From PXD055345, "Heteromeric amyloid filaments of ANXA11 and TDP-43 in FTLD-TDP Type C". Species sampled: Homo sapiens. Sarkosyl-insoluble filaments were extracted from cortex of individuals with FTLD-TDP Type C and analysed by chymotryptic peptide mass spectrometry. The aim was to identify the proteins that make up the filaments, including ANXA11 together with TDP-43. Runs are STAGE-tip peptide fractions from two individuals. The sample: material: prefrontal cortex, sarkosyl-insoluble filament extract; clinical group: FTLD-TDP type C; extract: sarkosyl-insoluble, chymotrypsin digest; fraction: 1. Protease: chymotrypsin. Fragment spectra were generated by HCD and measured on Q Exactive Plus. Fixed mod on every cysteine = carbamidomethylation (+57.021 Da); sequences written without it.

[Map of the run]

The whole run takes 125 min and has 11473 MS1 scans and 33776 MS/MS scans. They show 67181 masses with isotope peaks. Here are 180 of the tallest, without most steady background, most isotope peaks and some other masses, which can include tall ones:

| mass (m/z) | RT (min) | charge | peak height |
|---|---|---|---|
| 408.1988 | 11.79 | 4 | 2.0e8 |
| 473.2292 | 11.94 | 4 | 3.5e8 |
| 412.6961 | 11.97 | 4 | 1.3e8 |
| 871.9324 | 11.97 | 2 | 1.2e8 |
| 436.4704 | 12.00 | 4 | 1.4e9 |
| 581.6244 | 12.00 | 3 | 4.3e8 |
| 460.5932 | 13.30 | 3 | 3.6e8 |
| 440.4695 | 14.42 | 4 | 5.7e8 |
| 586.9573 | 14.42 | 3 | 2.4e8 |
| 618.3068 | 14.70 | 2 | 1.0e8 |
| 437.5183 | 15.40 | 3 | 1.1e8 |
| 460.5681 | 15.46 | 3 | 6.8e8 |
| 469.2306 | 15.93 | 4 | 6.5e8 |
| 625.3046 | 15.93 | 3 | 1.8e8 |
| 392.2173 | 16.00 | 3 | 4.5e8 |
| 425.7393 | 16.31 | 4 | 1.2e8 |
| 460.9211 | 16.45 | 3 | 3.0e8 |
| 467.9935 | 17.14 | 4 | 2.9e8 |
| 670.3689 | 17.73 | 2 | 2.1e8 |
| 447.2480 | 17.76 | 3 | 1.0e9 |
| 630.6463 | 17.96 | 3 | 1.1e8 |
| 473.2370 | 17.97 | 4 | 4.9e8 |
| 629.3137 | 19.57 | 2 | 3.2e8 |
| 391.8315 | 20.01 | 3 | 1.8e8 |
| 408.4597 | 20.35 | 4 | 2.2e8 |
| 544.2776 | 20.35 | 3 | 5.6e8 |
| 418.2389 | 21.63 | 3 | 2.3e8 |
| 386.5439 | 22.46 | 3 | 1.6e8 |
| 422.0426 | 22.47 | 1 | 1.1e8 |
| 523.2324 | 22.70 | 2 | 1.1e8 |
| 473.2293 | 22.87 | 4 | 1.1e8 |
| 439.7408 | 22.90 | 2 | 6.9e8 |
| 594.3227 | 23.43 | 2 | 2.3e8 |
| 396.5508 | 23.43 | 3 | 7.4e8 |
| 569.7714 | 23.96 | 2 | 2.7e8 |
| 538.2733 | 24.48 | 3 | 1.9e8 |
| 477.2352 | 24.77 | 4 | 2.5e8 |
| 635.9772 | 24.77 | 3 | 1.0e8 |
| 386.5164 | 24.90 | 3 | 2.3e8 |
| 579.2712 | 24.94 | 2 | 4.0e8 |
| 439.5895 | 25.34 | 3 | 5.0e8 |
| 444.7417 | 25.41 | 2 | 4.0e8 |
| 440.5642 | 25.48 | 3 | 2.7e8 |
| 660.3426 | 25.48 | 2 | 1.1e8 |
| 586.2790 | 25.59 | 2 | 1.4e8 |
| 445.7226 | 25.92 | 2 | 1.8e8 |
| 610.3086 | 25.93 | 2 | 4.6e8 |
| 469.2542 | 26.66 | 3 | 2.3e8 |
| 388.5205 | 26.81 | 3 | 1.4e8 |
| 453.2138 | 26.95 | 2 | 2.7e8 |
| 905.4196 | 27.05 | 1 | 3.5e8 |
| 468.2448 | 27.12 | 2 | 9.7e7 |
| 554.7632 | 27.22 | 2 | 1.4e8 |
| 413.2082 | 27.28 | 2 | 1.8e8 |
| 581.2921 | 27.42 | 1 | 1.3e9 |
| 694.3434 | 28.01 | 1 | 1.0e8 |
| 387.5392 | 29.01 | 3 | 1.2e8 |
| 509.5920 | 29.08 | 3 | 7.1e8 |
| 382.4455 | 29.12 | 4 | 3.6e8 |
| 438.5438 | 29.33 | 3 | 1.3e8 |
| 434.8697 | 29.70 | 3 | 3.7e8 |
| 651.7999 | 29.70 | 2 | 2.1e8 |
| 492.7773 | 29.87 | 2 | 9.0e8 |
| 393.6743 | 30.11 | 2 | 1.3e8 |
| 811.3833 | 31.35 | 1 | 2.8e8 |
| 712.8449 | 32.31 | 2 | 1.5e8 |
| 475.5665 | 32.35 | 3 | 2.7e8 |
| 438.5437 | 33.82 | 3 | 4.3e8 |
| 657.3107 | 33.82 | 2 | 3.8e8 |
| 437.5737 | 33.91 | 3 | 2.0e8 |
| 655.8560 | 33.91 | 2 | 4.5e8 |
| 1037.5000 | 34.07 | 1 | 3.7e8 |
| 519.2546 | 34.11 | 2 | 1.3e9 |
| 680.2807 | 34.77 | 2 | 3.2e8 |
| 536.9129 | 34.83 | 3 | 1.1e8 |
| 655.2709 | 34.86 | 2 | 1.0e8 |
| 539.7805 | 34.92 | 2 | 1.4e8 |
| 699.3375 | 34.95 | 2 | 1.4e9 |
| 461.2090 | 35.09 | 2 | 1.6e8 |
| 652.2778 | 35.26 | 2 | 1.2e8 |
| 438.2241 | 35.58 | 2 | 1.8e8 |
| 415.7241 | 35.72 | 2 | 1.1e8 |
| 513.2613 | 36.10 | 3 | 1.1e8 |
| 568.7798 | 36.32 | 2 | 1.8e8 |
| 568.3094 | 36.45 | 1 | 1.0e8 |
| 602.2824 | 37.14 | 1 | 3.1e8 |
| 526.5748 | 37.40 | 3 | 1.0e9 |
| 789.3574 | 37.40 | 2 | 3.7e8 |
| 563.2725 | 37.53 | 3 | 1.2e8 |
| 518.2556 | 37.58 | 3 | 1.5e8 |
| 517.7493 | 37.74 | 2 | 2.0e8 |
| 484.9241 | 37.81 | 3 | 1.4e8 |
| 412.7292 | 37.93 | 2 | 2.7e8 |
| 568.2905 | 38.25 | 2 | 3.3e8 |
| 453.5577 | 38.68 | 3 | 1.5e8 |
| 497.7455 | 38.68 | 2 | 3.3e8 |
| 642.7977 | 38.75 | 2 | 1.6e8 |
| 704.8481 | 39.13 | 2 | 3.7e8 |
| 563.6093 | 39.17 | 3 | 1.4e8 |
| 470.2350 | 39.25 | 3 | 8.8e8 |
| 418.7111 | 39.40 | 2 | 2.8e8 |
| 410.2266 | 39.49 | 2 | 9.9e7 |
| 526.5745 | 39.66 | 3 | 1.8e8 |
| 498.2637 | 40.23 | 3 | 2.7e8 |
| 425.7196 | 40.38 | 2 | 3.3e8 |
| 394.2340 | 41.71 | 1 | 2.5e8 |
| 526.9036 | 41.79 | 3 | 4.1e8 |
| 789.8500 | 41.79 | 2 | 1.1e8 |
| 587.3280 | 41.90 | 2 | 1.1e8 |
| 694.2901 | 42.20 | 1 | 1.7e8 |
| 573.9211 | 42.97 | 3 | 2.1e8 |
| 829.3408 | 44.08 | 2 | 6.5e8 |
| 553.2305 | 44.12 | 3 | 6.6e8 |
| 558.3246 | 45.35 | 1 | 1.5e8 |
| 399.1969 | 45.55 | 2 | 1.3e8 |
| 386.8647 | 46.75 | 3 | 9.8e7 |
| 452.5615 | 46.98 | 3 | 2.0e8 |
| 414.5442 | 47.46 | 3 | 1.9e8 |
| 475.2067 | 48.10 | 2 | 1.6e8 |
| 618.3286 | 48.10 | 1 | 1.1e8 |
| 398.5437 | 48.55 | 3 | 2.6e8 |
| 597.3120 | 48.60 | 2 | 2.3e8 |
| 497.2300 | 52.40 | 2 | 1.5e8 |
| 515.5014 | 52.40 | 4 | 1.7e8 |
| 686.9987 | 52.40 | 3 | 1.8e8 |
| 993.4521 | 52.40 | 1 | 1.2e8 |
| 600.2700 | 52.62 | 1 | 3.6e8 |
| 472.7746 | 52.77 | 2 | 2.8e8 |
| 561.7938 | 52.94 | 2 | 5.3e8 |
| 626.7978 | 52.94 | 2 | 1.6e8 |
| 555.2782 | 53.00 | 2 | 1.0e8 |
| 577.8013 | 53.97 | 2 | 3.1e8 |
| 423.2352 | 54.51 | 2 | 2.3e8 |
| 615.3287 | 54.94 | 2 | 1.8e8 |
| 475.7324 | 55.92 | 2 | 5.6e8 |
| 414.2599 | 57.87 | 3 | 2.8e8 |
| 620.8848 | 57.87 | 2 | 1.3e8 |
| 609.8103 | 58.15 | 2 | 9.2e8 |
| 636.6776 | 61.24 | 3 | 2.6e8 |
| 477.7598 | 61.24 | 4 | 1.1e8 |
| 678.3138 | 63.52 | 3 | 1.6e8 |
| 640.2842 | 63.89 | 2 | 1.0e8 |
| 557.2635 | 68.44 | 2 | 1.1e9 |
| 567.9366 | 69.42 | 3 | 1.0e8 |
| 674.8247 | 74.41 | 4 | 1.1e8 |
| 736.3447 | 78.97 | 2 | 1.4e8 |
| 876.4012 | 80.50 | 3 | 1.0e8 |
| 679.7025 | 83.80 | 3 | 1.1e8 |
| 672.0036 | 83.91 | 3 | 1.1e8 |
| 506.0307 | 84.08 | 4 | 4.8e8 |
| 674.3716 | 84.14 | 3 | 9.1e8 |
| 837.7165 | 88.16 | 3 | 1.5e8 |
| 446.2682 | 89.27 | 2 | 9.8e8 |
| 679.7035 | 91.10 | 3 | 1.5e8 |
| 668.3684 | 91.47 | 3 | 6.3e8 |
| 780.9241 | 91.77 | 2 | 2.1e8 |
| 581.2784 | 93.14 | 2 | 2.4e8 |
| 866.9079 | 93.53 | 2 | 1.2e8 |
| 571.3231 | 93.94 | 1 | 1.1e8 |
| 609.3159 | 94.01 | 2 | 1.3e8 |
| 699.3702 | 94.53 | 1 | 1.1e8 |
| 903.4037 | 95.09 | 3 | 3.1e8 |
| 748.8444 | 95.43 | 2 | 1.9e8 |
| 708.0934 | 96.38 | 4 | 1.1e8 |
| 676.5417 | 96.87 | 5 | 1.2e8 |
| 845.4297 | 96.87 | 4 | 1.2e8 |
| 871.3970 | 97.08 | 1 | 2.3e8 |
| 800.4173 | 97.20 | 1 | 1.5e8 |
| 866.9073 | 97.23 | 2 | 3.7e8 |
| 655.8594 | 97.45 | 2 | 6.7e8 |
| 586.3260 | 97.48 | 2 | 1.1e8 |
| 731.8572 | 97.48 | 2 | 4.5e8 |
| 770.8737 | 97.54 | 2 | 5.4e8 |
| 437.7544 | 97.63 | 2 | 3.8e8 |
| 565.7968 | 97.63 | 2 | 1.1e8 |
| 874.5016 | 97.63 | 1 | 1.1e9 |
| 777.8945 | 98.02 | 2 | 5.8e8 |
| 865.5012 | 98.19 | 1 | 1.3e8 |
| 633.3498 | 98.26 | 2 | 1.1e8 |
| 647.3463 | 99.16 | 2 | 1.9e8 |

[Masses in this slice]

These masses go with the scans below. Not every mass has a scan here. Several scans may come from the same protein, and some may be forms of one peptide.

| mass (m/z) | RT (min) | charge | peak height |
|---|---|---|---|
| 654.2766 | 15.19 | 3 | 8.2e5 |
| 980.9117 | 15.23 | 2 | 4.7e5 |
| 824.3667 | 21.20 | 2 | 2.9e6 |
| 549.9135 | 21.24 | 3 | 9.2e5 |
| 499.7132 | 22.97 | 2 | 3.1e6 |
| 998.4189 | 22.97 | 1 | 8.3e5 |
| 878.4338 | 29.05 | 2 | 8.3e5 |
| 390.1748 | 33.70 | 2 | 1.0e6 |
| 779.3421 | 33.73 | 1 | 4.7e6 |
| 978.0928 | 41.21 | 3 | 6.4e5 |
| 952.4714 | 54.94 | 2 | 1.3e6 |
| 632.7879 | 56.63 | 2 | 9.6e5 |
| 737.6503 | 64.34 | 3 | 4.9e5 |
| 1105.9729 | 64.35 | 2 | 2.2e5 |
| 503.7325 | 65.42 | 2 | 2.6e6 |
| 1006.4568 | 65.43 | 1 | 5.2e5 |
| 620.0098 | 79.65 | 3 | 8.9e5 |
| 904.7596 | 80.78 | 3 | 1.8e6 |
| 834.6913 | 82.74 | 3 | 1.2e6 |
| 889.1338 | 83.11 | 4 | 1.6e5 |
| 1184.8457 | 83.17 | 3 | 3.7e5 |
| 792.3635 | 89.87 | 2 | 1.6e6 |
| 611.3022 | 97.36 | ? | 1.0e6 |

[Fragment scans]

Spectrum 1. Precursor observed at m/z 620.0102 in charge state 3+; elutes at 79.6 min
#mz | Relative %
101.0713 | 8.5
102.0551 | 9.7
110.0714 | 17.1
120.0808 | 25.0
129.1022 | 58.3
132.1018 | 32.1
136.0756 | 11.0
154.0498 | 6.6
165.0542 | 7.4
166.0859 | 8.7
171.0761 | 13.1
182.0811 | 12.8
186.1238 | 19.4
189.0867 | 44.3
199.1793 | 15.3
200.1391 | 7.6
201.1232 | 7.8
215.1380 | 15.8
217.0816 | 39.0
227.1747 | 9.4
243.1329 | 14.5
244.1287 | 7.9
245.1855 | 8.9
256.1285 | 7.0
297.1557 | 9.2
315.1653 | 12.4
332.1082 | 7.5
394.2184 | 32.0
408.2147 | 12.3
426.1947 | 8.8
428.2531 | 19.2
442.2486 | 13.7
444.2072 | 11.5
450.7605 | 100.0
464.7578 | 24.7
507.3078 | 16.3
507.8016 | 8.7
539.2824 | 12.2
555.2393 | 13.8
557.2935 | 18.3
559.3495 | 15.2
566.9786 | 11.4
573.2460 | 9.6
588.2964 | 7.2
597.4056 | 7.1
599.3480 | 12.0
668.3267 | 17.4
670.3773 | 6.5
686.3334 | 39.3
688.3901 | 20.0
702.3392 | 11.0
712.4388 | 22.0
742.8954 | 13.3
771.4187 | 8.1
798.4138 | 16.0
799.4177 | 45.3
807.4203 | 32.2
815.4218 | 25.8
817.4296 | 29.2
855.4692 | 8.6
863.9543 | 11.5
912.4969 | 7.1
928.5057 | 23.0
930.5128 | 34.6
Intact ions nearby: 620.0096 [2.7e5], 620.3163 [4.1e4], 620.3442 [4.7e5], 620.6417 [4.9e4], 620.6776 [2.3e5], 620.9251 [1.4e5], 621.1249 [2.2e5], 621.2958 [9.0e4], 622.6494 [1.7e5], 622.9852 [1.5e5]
Peptide candidates:
* SEDKKNIILEEGKEIL, probability 99%
Protein: Cofilin-1 (CFL1, P23528)
Fragment matches:
ion	m/z
imm(E)	102.0551
y1	132.1018
internal-GK	186.1238
a2	189.0867
internal-LE-28	215.1380
b2	217.0816
y2-18	227.1747
internal-LE	243.1329
internal-DK	244.1287
y2	245.1855
internal-EGK-18	297.1557
internal-EGK	315.1653
b3	332.1082
b7^2	408.2147
internal-EEGK	444.2072
b8^2	464.7578
y5	559.3495
b5	588.2964
y6-18	670.3773
y6	688.3901
b6	702.3392
b13^2	742.8954
y7-18	799.4177
b14^2	807.4203
b7	815.4218
y7	817.4296
b15^2	863.9543
y8-18	912.4969
b8	928.5057
y8	930.5128

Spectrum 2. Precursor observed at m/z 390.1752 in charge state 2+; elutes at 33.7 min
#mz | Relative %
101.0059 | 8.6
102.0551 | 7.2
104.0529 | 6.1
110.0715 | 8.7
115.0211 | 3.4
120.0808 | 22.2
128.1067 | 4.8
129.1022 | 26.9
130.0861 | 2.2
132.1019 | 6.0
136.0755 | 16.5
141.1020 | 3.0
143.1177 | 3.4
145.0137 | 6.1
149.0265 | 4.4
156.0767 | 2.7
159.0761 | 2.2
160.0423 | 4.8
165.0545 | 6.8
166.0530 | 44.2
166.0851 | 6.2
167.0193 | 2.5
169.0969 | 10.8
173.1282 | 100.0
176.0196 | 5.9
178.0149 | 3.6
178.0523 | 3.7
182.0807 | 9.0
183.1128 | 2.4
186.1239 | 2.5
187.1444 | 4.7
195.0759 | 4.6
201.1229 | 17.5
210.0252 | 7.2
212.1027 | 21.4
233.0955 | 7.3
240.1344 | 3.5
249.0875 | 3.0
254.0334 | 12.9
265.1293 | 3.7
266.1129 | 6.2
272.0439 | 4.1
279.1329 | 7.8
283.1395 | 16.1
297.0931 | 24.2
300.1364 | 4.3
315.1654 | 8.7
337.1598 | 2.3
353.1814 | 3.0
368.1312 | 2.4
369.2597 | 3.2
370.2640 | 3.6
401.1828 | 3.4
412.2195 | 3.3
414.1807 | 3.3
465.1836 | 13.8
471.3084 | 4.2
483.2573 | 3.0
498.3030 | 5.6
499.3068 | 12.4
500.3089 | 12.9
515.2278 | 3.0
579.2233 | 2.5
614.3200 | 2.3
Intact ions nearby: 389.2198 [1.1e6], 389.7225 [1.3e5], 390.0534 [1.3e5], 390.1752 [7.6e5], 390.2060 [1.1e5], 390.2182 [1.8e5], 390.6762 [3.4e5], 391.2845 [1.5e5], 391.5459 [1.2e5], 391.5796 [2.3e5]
Peptide candidates:
* SINPAMM[+15.9949], probability 99%
Protein: TAR DNA-binding protein 43 (TARDBP, Q13148)
Fragment matches:
ion	m/z
y1-64	102.0551
imm(M)	104.0529
y1	166.0530
a2	173.1282
b2-18	183.1128
b2	201.1229
y2-64	233.0955
internal-NPA	283.1395
y2	297.0931
internal-PAM	300.1364
b3	315.1654
y3	368.1312
y4-64	401.1828
b4	412.2195
internal-NPAM	414.1807
y4	465.1836
b5	483.2573
y5-64	515.2278
y5	579.2233

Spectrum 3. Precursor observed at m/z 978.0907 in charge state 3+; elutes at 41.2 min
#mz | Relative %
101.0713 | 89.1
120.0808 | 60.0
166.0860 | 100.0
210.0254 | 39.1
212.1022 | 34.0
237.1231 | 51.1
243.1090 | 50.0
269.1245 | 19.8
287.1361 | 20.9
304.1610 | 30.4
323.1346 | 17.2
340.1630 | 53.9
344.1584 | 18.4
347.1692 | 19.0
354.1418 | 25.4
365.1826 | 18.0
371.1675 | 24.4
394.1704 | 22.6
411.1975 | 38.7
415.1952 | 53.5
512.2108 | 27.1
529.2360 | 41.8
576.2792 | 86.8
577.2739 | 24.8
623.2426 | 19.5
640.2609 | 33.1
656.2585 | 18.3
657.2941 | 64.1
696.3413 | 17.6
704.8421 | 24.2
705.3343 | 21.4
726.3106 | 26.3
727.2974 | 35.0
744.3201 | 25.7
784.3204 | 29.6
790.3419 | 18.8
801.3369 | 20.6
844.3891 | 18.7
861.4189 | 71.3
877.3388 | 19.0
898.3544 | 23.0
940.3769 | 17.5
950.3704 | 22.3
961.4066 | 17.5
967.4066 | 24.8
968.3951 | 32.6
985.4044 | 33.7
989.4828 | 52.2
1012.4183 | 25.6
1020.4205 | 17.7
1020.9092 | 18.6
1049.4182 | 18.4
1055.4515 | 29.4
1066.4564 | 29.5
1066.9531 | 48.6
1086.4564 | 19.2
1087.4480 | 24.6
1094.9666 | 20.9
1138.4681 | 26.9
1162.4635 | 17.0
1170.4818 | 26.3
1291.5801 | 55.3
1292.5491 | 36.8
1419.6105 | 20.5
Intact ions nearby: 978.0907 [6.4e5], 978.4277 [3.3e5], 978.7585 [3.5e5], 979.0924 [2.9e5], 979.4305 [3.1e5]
Peptide candidates:
* ASQQNQSGPSGNN[+0.9840]QNQGNMQREPNQAF, probability 30%
* ASQQNQSGPSGN[+0.9840]NQNQGNMQREPNQAF, probability 25%
* ASQQNQSGPSGNNQN[+0.9840]QGNMQREPNQAF, probability 20%
* ASQQNQSGPSGNNQ[+0.9840]NQGNMQREPNQAF, probability 10%
Localization is not certain.
Protein: TAR DNA-binding protein 43 (TARDBP, Q13148)
Fragment matches (top candidate):
ion	m/z
imm(Q)	101.0713
imm(F)	120.0808
y1	166.0860
internal-PN	212.1022
y2	237.1231
internal-QN	243.1090
b3-18	269.1245
b3	287.1361
internal-PNQ	340.1630
internal-SQQ	344.1584
y3-18	347.1692
y3	365.1826
internal-QQN	371.1675
internal-PNQA	411.1975
b4	415.1952
b5-17	512.2108
b5	529.2360
y5	576.2792
b6-17	640.2609
b6	657.2941
y6	705.3343
b7-18	726.3106
b7-17	727.2974
b7	744.3201
b8-17	784.3204
b8	801.3369
y7-17	844.3891
y7	861.4189
b10-18	967.4066
b10-17	968.3951
y8	989.4828
y19^2	1066.4564
y19^2 M+1	1066.9531
y20-17^2	1086.4564
y20^2	1094.9666
y21^2	1138.4681
b22-17^2	1170.4818
y11	1291.5801

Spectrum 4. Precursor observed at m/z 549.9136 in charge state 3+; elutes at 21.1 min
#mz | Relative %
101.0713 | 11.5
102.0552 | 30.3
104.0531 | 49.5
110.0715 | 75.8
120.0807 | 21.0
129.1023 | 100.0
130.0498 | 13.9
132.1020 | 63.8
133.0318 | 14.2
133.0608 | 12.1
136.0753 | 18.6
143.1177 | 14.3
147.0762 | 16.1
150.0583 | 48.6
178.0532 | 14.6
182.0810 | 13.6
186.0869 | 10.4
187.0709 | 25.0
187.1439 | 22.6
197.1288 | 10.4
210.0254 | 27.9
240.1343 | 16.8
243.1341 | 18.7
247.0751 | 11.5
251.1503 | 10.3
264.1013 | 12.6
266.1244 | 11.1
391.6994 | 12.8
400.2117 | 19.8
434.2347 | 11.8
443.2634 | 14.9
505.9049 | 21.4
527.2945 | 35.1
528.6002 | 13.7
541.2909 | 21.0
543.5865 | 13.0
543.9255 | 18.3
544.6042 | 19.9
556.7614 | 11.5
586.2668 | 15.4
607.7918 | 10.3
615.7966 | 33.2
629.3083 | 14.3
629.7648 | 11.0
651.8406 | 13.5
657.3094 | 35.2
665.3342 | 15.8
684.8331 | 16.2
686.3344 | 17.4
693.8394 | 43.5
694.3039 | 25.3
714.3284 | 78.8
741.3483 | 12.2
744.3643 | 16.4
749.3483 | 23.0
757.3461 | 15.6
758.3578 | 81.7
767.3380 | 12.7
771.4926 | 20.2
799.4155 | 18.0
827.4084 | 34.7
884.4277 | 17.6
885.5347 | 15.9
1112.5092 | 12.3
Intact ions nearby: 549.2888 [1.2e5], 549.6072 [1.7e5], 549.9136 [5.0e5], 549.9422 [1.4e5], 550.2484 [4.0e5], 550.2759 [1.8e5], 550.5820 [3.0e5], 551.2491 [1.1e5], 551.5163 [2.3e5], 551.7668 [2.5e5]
Peptide candidates:
* GNSRGGGAGLGNNQGSNM, probability 90%
Protein: TAR DNA-binding protein 43 (TARDBP, Q13148)
Fragment matches:
ion	m/z
imm(Q)	101.0713
imm(M)	104.0531
y1	150.0583
internal-GGA	186.0869
y2-17	247.0751
y2	264.1013
b13^2	556.7614
b7	586.2668
a8	629.3083
b8	657.3094
a9	686.3344
b9	714.3284
a10	799.4155
b10	827.4084
b11	884.4277
b13	1112.5092

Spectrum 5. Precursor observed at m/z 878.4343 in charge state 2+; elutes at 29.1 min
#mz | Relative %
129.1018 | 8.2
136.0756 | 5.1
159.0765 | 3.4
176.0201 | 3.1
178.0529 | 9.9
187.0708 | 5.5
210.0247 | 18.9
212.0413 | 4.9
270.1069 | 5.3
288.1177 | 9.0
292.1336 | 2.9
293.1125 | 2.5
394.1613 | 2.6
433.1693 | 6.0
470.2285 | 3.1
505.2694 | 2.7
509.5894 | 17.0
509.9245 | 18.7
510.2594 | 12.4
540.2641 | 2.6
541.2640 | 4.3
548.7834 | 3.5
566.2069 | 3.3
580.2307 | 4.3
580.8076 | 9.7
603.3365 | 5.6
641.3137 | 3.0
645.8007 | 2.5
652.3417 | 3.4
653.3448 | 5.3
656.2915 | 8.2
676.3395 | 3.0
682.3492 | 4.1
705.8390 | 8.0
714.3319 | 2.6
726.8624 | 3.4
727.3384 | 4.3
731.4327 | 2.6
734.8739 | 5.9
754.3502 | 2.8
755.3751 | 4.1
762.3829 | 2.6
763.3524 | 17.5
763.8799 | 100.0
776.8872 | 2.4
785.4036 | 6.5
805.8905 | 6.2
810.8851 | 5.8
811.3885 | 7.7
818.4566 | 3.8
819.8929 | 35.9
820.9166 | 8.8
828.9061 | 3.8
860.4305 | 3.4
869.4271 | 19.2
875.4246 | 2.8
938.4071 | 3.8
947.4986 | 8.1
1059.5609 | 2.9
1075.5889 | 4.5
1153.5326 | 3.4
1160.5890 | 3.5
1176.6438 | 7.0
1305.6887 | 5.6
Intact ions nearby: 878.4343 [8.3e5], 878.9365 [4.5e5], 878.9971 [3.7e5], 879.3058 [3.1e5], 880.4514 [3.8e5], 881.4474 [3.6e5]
Peptide candidates:
* DATYETKESKKEDLV, probability 99%
Protein: Cofilin-1 (CFL1, P23528) (or a close relative)
Fragment matches:
ion	m/z
imm(Y)	136.0756
a2	159.0765
b2	187.0708
b3-18	270.1069
b3	288.1177
internal-YE	293.1125
internal-TYE	394.1613
b4-18	433.1693
b5	580.2307
y5	603.3365
b11^2	641.3137
y11^2	653.3448
b12^2	705.8390
y6	731.4327
y12^2	734.8739
b13-18^2	754.3502
b13^2	763.3524
y13-17^2	776.8872
y13^2	785.4036
b14-18^2	810.8851
b14-17^2	811.3885
y7	818.4566
b14^2	819.8929
y14^2	820.9166
p-18^2	869.4271
b8	938.4071
y8	947.4986
y9	1075.5889
b10	1153.5326
y10	1176.6438
y11	1305.6887

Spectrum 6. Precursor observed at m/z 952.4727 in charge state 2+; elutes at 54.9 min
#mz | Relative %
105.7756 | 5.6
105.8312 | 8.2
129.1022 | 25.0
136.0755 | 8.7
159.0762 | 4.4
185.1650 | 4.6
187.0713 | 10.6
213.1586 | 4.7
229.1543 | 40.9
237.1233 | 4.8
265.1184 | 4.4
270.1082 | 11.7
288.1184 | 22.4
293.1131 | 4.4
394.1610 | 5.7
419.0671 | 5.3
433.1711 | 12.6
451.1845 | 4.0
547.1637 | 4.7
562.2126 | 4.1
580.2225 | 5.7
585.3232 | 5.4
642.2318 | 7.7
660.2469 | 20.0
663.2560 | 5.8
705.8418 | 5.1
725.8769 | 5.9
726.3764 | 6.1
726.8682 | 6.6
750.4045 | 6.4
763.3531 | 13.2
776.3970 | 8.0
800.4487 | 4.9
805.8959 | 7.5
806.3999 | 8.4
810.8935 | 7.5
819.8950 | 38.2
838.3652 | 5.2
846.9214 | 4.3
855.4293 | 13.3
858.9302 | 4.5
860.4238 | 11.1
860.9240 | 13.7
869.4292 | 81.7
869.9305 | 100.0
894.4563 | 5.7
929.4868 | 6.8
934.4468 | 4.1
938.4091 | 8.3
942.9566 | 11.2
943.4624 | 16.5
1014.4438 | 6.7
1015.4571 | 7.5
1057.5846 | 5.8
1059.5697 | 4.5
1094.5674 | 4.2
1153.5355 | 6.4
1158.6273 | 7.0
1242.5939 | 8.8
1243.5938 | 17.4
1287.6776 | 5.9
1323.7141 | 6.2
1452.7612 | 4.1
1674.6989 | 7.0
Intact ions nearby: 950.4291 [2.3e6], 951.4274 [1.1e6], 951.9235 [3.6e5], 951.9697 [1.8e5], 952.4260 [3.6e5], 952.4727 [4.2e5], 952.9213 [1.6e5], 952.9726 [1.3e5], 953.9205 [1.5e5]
Peptide candidates:
* DATYETKESKKEDLVF selected as M+1, probability 99%
Protein: Cofilin-1 (CFL1, P23528) (or a close relative)
Fragment matches:
ion	m/z
imm(Y)	136.0755
a2	159.0762
internal-LV-28	185.1650
b2	187.0713
internal-LV	213.1586
internal-TY-28	237.1233
internal-TY	265.1184
b3-18	270.1082
b3	288.1184
internal-YE	293.1131
internal-TYE	394.1610
b4-18	433.1711
b4	451.1845
b5-18	562.2126
b5	580.2225
b6-18	663.2560
b12^2	705.8418
y6	750.4045
b13^2	763.3531
b14-18^2	810.8935
b14^2	819.8950
y14^2	858.9302
b15-18^2	860.4238
b15-17^2	860.9240
b15^2	869.4292
b15^2 M+1	869.9305
y15^2	894.4563
b8	938.4091
p-18^2	942.9566
p-17^2	943.4624
y9	1094.5674
b10	1153.5355
y11	1323.7141
y12	1452.7612

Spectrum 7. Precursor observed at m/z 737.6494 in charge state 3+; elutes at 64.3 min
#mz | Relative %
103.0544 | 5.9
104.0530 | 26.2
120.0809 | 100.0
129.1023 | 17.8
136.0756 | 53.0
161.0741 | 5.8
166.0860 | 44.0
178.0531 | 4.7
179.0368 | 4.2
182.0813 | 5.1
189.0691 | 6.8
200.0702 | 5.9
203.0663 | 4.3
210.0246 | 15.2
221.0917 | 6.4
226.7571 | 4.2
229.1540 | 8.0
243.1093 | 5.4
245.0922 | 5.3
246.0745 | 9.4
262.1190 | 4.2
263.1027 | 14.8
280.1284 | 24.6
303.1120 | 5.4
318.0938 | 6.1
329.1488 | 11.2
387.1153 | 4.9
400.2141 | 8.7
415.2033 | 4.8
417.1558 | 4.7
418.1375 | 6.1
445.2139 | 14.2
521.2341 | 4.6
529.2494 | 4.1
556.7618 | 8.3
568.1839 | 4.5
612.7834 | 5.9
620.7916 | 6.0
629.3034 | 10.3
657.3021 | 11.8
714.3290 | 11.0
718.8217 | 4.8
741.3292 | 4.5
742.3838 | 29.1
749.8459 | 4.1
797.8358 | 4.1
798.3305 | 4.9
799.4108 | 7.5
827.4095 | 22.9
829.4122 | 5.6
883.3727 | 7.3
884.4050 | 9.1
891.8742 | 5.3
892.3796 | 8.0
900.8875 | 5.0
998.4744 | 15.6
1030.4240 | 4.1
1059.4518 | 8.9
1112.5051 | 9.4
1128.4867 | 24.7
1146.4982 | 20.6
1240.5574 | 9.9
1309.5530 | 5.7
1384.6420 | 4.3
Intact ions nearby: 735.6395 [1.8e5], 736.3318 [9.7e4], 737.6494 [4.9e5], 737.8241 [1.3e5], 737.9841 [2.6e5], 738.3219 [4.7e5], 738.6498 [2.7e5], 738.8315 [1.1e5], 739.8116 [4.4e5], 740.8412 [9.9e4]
Relative to scan 4, this peptide measures about 563.21 Da heavier. The peaks in common include scan 4's b8, b9, b10, b13 and b13^2.
Peptide candidates:
* GNSRGGGAGLGNNQGSNMGGGMNF, probability 99%
Protein: TAR DNA-binding protein 43 (TARDBP, Q13148)
Fragment matches:
ion	m/z
imm(M)	104.0530
imm(F)	120.0809
internal-MG-28	161.0741
y1	166.0860
internal-MG	189.0691
internal-NQ	243.1093
y2-18	262.1190
y2-17	263.1027
y2	280.1284
internal-NMG	303.1120
b4	415.2033
b6	529.2494
b13^2	556.7618
b14^2	620.7916
b8	657.3021
b9	714.3290
b17-17^2	741.3292
b17^2	749.8459
a10	799.4108
b10	827.4095
b21-18^2	891.8742
b21-17^2	892.3796
b21^2	900.8875
b12	998.4744
b13	1112.5051
b14	1240.5574
b16	1384.6420

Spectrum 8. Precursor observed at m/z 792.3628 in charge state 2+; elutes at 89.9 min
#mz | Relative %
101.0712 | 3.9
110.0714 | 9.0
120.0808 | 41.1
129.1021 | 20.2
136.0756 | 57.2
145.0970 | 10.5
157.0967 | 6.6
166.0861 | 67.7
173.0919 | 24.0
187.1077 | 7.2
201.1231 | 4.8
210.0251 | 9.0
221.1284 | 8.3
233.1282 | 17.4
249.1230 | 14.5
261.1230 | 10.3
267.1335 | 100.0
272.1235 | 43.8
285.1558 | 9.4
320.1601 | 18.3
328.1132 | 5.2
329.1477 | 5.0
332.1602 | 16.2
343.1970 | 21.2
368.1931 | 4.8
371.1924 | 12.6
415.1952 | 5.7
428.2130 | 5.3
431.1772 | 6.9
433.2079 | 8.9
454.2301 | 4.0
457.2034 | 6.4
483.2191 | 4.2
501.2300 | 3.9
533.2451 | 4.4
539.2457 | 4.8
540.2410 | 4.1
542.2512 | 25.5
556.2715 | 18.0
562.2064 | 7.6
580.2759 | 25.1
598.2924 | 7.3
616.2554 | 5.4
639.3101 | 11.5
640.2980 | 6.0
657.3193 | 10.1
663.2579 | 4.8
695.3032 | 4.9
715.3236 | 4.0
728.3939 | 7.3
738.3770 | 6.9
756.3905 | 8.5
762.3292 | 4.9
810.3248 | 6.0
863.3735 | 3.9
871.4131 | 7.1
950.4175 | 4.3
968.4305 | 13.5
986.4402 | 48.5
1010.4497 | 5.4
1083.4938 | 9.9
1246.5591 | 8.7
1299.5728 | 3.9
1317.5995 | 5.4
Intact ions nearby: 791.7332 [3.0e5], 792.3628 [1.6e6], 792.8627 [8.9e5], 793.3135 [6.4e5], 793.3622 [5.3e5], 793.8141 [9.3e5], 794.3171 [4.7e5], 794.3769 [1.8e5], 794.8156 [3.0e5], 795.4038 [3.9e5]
Peptide candidates:
* VGDVGQTVDDPYATF, probability 99%
Protein: Cofilin-1 (CFL1, P23528)
Fragment matches:
ion	m/z
imm(Q)	101.0712
imm(F)	120.0808
a2	129.1021
imm(Y)	136.0756
internal-AT-28	145.0970
b2	157.0967
y1	166.0861
internal-AT	173.0919
internal-TV	201.1231
internal-PY-28	233.1282
y2-18	249.1230
internal-PY	261.1230
y2	267.1335
b3	272.1235
internal-VGQ	285.1558
y3-18	320.1601
internal-DDP	328.1132
internal-GDVG	329.1477
internal-PYA	332.1602
a4	343.1970
b4	371.1924
b5	428.2130
internal-TVDD	431.1772
internal-PYAT	433.2079
y4-18	483.2191
y4	501.2300
b6-17	539.2457
b6	556.2715
y5-18	580.2759
y5	598.2924
b7-18	639.3101
b7-17	640.2980
b7	657.3193
y6-18	695.3032
a8	728.3939
b8-18	738.3770
b8	756.3905
y7-18	810.3248
b9	871.4131
b10-18	968.4305
b10	986.4402
y9-18	1010.4497
b11	1083.4938
b12	1246.5591
b13-18	1299.5728
b13	1317.5995

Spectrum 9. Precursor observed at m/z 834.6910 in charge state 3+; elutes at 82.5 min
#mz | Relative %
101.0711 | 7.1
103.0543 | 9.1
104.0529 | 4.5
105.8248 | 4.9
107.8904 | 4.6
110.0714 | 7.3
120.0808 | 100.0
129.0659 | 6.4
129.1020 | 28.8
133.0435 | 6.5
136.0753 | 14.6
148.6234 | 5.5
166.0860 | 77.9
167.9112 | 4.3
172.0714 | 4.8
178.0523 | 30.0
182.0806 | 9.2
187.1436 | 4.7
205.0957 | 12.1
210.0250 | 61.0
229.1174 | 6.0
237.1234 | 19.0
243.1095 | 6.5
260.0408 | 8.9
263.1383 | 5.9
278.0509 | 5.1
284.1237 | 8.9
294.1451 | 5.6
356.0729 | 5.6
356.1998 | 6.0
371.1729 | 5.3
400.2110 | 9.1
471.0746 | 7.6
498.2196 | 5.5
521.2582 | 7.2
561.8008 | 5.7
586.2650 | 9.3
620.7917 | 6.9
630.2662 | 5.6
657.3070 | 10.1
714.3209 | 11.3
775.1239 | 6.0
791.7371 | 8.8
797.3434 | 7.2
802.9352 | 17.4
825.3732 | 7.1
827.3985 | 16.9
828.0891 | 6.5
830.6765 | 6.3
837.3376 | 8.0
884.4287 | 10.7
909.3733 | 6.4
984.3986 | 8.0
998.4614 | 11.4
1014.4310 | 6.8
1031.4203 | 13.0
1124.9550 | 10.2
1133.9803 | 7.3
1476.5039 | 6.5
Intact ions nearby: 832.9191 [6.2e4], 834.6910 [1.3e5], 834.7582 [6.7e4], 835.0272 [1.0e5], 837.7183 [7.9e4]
Peptide candidates:
* GNSRGGGAGLGNNQGSNMGGGM[+15.9949]NFGAF, probability 45%
* GNSRGGGAGLGNNQGSNM[+15.9949]GGGMNFGAF, probability 45%
Localization is not certain.
Protein: TAR DNA-binding protein 43 (TARDBP, Q13148)
Fragment matches (top candidate):
ion	m/z
imm(Q)	101.0711
imm(M)	104.0529
imm(F)	120.0808
internal-GA	129.0659
y1	166.0860
b2	172.0714
internal-FG	205.0957
y2	237.1234
internal-NQ	243.1095
y3	294.1451
b7	586.2650
b14^2	620.7917
b8	657.3070
b9	714.3209
b10	827.3985
b11	884.4287
b12	998.4614
b23^2	1031.4203
b25-17^2	1124.9550

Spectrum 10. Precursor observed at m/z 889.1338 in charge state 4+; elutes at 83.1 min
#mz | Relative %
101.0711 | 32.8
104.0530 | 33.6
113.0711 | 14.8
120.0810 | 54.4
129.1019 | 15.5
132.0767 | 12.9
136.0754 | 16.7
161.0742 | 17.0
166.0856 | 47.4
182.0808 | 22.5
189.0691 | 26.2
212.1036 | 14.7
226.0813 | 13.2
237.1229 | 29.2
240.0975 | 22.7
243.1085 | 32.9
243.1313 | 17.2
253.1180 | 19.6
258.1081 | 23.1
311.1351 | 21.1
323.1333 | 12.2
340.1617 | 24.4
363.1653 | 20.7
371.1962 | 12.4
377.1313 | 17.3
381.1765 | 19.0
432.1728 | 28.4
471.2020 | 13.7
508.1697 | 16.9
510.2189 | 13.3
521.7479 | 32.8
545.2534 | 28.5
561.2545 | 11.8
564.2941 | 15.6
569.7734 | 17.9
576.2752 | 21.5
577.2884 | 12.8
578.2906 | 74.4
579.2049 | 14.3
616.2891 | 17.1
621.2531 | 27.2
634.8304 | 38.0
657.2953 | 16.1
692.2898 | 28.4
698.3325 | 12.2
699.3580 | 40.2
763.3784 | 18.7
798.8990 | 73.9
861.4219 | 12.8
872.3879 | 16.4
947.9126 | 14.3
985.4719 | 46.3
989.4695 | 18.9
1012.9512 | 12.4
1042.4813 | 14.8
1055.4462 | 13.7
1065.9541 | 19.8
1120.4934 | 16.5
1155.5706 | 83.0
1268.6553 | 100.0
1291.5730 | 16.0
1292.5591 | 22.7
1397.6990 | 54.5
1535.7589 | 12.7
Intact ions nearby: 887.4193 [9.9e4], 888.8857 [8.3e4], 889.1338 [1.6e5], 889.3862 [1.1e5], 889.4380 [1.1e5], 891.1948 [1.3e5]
Peptide candidates:
* GMMGMLASQQN[+0.9840]QSGPSGNNQNQGNMQREPNQAF selected as M+1, probability 20%
* GMMGMLASQQNQSGPSGNNQN[+0.9840]QGNMQREPNQAF selected as M+1, probability 10%
* GMMGMLASQQNQSGPSGNNQNQGN[+0.9840]MQREPNQAF selected as M+1, probability 10%
* GMMGMLASQQNQSGPSGNN[+0.9840]QNQGNMQREPNQAF selected as M+1, probability 10%
Protein: TAR DNA-binding protein 43 (TARDBP, Q13148), if the peptide is right
Fragment matches (top candidate):
ion	m/z
imm(Q)	101.0711
imm(M)	104.0530
imm(F)	120.0810
a2	161.0742
y1	166.0856
b2	189.0691
y2	237.1229
internal-PNQ	340.1617
b4	377.1313
b5	508.1697
y5	576.2752
b6	621.2531
b7	692.2898
y7	861.4219
y8	989.4695
y19^2	1065.9541
y11	1291.5730

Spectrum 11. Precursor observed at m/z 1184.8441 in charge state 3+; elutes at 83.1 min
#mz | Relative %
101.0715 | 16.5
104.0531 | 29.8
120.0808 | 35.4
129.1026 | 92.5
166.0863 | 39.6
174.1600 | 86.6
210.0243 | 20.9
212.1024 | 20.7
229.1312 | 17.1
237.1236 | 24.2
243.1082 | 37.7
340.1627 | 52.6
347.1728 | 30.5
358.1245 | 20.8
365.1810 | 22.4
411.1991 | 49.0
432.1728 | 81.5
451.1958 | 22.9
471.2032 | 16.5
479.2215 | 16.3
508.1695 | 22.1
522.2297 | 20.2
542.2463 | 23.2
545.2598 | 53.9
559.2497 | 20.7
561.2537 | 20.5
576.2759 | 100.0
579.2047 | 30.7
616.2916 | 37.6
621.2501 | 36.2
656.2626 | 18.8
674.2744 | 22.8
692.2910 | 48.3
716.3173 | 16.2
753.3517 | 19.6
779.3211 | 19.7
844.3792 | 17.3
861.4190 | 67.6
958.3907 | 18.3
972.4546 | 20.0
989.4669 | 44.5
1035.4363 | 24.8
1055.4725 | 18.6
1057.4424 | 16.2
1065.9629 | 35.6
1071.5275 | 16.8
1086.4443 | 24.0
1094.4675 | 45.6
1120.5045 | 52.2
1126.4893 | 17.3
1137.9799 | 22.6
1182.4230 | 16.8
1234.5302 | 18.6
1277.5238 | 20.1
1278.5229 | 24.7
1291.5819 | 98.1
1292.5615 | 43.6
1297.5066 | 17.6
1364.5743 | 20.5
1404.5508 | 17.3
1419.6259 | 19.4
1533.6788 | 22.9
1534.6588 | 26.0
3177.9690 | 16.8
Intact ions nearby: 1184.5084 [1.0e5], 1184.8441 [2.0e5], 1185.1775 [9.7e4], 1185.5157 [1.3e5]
Peptide candidates:
* GMMGMLASQQNQSGPSGNNQNQGNMQREPNQAF selected as M+1, probability 65%
* GMMGMLASQQN[+0.9840]QSGPSGNNQNQGNMQREPNQAF, probability 20%
* GMMGMLASQQNQ[+0.9840]SGPSGNNQNQGNMQREPNQAF, probability 10%
The extra dalton could be deamidation or an isotope peak.
Protein: TAR DNA-binding protein 43 (TARDBP, Q13148)
Fragment matches (top candidate):
ion	m/z
imm(Q)	101.0715
imm(M)	104.0531
imm(F)	120.0808
y1	166.0863
internal-PN	212.1024
y2	237.1236
internal-QN	243.1082
internal-PNQ	340.1627
y3-18	347.1728
y3	365.1810
internal-PNQA	411.1991
y4	479.2215
b5	508.1695
y5-17	559.2497
y5	576.2759
b6	621.2501
b7-18	674.2744
b7	692.2910
b8	779.3211
y7-17	844.3792
y7	861.4190
y8-17	972.4546
y8	989.4669
b10	1035.4363
y19-17^2	1057.4424
y19^2	1065.9629
y20^2	1094.4675
y9	1120.5045
y21^2	1137.9799
b12	1277.5238
b12 M+1	1278.5229
y11	1291.5819
b13	1364.5743
b14-17	1404.5508
y12	1419.6259
y13	1533.6788

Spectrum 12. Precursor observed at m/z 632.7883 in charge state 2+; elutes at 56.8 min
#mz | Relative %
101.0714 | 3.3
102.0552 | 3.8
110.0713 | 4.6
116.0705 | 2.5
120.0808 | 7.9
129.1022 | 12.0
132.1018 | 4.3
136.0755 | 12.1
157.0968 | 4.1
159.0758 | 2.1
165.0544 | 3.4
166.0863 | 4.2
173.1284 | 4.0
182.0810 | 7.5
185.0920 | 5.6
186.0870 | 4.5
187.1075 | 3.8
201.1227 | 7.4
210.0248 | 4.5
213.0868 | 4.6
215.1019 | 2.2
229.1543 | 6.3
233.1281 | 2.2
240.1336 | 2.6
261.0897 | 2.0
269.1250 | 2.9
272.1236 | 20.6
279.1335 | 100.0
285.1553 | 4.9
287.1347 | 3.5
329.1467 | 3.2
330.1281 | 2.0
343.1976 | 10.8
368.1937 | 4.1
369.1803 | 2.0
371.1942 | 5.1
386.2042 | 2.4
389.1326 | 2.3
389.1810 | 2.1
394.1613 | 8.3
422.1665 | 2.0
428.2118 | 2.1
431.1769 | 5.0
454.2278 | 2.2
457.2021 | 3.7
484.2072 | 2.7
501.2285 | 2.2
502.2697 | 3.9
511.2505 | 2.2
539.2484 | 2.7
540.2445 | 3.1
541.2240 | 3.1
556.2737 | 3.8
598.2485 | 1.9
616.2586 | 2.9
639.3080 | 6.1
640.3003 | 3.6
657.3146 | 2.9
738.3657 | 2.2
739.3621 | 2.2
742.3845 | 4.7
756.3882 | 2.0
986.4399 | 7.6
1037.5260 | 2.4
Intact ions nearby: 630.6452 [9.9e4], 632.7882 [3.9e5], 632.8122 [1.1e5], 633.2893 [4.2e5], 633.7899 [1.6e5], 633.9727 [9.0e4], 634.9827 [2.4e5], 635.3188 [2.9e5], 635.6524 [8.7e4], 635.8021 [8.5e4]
Relative to scan 8, the neutral mass is about 319.15 Da lighter. The peaks in common include scan 8's b2, b3, b4, b5, b6, b7, b8 and b10. Moved by the same mass: scan 8's y4 to 182.0810 (y1 here).
Peptide candidates:
* VGDVGQTVDDPY, probability 99%
Protein: Cofilin-1 (CFL1, P23528)
Fragment matches:
ion	m/z
imm(Q)	101.0714
a2	129.1022
imm(Y)	136.0755
b2	157.0968
internal-TV-28	173.1284
y1	182.0810
internal-DP-28	185.0920
internal-GQ	186.0870
internal-DV-28	187.1075
internal-TV	201.1227
internal-DP	213.0868
internal-DV	215.1019
internal-GQT-18	269.1250
b3	272.1236
y2	279.1335
internal-VGQ	285.1553
internal-GQT	287.1347
internal-GDVG	329.1467
internal-VDD	330.1281
a4	343.1976
b4	371.1942
internal-VGQT	386.2042
y3	394.1613
b5	428.2118
internal-TVDD	431.1769
b6-17	539.2484
b6	556.2737
b7-18	639.3080
b7	657.3146
b8-17	739.3621
b8	756.3882
b10	986.4399

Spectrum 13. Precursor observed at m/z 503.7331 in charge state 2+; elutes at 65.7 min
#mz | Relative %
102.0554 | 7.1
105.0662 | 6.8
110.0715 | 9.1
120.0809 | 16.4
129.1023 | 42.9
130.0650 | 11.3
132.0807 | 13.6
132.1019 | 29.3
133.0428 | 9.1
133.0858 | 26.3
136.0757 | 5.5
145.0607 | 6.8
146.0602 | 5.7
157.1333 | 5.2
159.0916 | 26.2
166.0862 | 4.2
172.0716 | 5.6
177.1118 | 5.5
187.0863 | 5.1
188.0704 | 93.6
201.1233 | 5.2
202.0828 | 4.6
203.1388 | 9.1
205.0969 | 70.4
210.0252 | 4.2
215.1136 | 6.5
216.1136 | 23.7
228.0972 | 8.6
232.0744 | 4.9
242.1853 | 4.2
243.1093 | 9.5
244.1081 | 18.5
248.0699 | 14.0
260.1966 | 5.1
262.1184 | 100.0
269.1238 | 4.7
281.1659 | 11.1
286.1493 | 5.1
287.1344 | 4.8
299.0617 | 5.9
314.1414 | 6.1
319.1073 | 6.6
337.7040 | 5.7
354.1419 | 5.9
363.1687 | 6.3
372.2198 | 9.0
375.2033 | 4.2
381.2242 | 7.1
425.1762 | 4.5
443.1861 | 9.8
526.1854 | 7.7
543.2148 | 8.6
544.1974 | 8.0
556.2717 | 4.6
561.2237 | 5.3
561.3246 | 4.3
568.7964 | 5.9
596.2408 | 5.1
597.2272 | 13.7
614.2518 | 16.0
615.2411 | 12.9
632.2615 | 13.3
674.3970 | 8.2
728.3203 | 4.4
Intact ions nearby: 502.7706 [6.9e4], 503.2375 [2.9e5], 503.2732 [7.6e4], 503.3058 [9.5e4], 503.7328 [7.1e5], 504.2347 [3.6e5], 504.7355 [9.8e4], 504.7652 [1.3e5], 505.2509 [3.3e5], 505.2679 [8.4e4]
Peptide candidates:
* SGSNSGAAIGW, probability 99%
Protein: TAR DNA-binding protein 43 (TARDBP, Q13148)
Fragment matches:
ion	m/z
b2	145.0607
imm(W)	159.0916
y1-18	187.0863
y1	205.0969
y2-18	244.1081
y2	262.1184
internal-SGAA	287.1344
y3	375.2033
b7-18	543.2148
b7-17	544.1974
b7	561.2237
b8-18	614.2518
b8-17	615.2411
b8	632.2615
b9-17	728.3203

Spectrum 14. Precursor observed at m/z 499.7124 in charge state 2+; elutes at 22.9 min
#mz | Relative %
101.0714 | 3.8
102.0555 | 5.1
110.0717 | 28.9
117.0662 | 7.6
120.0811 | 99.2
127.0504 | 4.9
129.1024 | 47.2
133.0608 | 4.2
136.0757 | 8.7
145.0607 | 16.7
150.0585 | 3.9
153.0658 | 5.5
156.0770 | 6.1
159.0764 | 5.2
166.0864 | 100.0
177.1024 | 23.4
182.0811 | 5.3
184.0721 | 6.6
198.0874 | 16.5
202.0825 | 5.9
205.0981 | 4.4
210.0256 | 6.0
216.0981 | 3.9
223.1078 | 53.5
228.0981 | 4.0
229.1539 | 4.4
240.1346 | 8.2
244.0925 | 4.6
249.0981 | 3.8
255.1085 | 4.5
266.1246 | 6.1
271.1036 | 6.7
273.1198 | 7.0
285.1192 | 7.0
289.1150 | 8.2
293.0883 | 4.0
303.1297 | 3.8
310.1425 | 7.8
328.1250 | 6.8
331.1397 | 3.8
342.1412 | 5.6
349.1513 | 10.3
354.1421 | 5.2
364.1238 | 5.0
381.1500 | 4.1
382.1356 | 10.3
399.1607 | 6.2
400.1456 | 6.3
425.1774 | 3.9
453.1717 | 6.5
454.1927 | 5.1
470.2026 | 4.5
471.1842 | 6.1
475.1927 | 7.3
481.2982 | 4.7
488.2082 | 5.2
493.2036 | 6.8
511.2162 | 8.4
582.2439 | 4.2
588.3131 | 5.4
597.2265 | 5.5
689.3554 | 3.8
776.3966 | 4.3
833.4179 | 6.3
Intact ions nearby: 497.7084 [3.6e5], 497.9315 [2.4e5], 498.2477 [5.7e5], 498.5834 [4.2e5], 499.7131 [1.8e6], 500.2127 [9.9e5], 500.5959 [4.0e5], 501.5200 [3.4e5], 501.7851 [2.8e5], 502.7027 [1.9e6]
Peptide candidates:
* GSASNAGSGSGF, probability 99%
Protein: TAR DNA-binding protein 43 (TARDBP, Q13148)
Fragment matches:
ion	m/z
a2	117.0662
imm(F)	120.0811
b2-18	127.0504
b2	145.0607
internal-SA	159.0764
y1	166.0864
internal-SN-18	184.0721
b3-18	198.0874
internal-SN	202.0825
y2-18	205.0981
b3	216.0981
y2	223.1078
internal-ASN-18	255.1085
internal-ASN	273.1198
b4-18	285.1192
internal-GSGS	289.1150
b4	303.1297
y3	310.1425
y4-18	349.1513
b5-18	399.1607
b5-17	400.1456
y5	454.1927
b6-18	470.2026
b6-17	471.1842
b6	488.2082
y6-18	493.2036
y6	511.2162

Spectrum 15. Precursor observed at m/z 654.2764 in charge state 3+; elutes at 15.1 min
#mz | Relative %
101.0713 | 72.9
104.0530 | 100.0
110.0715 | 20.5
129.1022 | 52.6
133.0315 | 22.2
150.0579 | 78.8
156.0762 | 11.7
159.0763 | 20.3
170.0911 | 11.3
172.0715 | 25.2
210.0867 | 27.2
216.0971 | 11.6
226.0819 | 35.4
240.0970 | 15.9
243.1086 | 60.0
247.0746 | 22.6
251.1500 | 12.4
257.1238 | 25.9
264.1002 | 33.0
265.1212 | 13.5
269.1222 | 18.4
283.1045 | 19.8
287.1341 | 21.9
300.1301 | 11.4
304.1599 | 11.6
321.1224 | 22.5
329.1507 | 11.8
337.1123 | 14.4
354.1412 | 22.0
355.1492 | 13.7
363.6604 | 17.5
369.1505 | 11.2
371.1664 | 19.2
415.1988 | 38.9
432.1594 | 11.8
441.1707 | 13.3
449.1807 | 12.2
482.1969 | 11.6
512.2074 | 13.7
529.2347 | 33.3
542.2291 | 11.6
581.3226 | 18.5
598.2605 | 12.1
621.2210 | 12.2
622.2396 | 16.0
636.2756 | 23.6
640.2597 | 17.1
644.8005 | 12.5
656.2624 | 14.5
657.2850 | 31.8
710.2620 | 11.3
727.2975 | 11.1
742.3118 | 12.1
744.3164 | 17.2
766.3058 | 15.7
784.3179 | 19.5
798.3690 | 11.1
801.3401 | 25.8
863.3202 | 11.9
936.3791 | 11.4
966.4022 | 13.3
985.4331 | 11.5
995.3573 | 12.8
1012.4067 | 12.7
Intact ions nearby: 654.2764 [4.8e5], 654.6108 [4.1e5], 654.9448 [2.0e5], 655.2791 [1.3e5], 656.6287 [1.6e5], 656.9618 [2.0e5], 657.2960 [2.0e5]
Peptide candidates:
* ASQQNQSGPSGNNQNQGNM, probability 99%
Protein: TAR DNA-binding protein 43 (TARDBP, Q13148)
Fragment matches:
ion	m/z
imm(Q)	101.0713
imm(M)	104.0530
y1	150.0579
b2	159.0763
internal-GN	172.0715
internal-SQ	216.0971
internal-QN	243.1086
y2-17	247.0746
internal-QQ	257.1238
y2	264.1002
b3-18	269.1222
b3	287.1341
internal-NQG	300.1301
y3	321.1224
internal-QQN	371.1664
b4	415.1988
y4-17	432.1594
y4	449.1807
b5-17	512.2074
b5	529.2347
internal-PSGNNQ	598.2605
b6-17	640.2597
b6	657.2850
b7-17	727.2975
b7	744.3164
b8-17	784.3179
b8	801.3401
b10	985.4331

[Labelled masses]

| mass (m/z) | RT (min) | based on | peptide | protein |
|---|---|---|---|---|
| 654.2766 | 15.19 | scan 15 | ASQQNQSGPSGNNQNQGNM | TARDBP |
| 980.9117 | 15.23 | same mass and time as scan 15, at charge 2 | ASQQNQSGPSGNNQNQGNM | TARDBP |
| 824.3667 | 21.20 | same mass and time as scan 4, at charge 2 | GNSRGGGAGLGNNQGSNM | TARDBP |
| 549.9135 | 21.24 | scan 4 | GNSRGGGAGLGNNQGSNM | TARDBP |
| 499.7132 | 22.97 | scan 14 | GSASNAGSGSGF | TARDBP |
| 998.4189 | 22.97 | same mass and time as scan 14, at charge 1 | GSASNAGSGSGF | TARDBP |
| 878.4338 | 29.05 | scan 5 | DATYETKESKKEDLV | CFL1 (or a close relative) |
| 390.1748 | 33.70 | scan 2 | SINPAMM[+15.9949] | TARDBP |
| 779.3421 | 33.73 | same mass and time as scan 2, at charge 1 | SINPAMM[+15.9949] | TARDBP |
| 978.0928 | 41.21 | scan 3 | ASQQNQSGPSGNN[+0.9840]QNQGNMQREPNQAF (site uncertain) | TARDBP |
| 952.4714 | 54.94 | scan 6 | DATYETKESKKEDLVF selected as M+1 | CFL1 (or a close relative) |
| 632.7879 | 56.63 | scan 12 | VGDVGQTVDDPY | CFL1 |
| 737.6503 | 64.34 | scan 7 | GNSRGGGAGLGNNQGSNMGGGMNF | TARDBP |
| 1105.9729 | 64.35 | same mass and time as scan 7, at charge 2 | GNSRGGGAGLGNNQGSNMGGGMNF | TARDBP |
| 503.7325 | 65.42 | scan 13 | SGSNSGAAIGW | TARDBP |
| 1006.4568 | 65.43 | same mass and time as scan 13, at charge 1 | SGSNSGAAIGW | TARDBP |
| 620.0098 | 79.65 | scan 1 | SEDKKNIILEEGKEIL | CFL1 |
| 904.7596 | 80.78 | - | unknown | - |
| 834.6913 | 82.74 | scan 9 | GNSRGGGAGLGNNQGSNMGGGM[+15.9949]NFGAF (site uncertain) | TARDBP |
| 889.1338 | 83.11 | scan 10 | GMMGMLASQQN[+0.9840]QSGPSGNNQNQGNMQREPNQAF selected as M+1 (only a guess) | TARDBP, if the peptide is right |
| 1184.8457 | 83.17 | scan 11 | GMMGMLASQQNQSGPSGNNQNQGNMQREPNQAF selected as M+1 (uncertain) | TARDBP |
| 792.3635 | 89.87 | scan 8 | VGDVGQTVDDPYATF | CFL1 |
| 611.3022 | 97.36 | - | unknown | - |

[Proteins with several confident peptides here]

- Scans 1, 5, 6, 8 and 12: 5 peptides of Cofilin-1 (CFL1, P23528). These scans cover residues 41-71 and 86-101 of its 166 residues. 2 of the peptides could also come from a close relative.
- Scans 2, 3, 4, 7, 9, 11, 13, 14 and 15: 9 peptides of TAR DNA-binding protein 43 (TARDBP, Q13148). These scans cover residues 290-323, 335-367 and 375-397 of its 414 residues. Scan 10 may belong here too.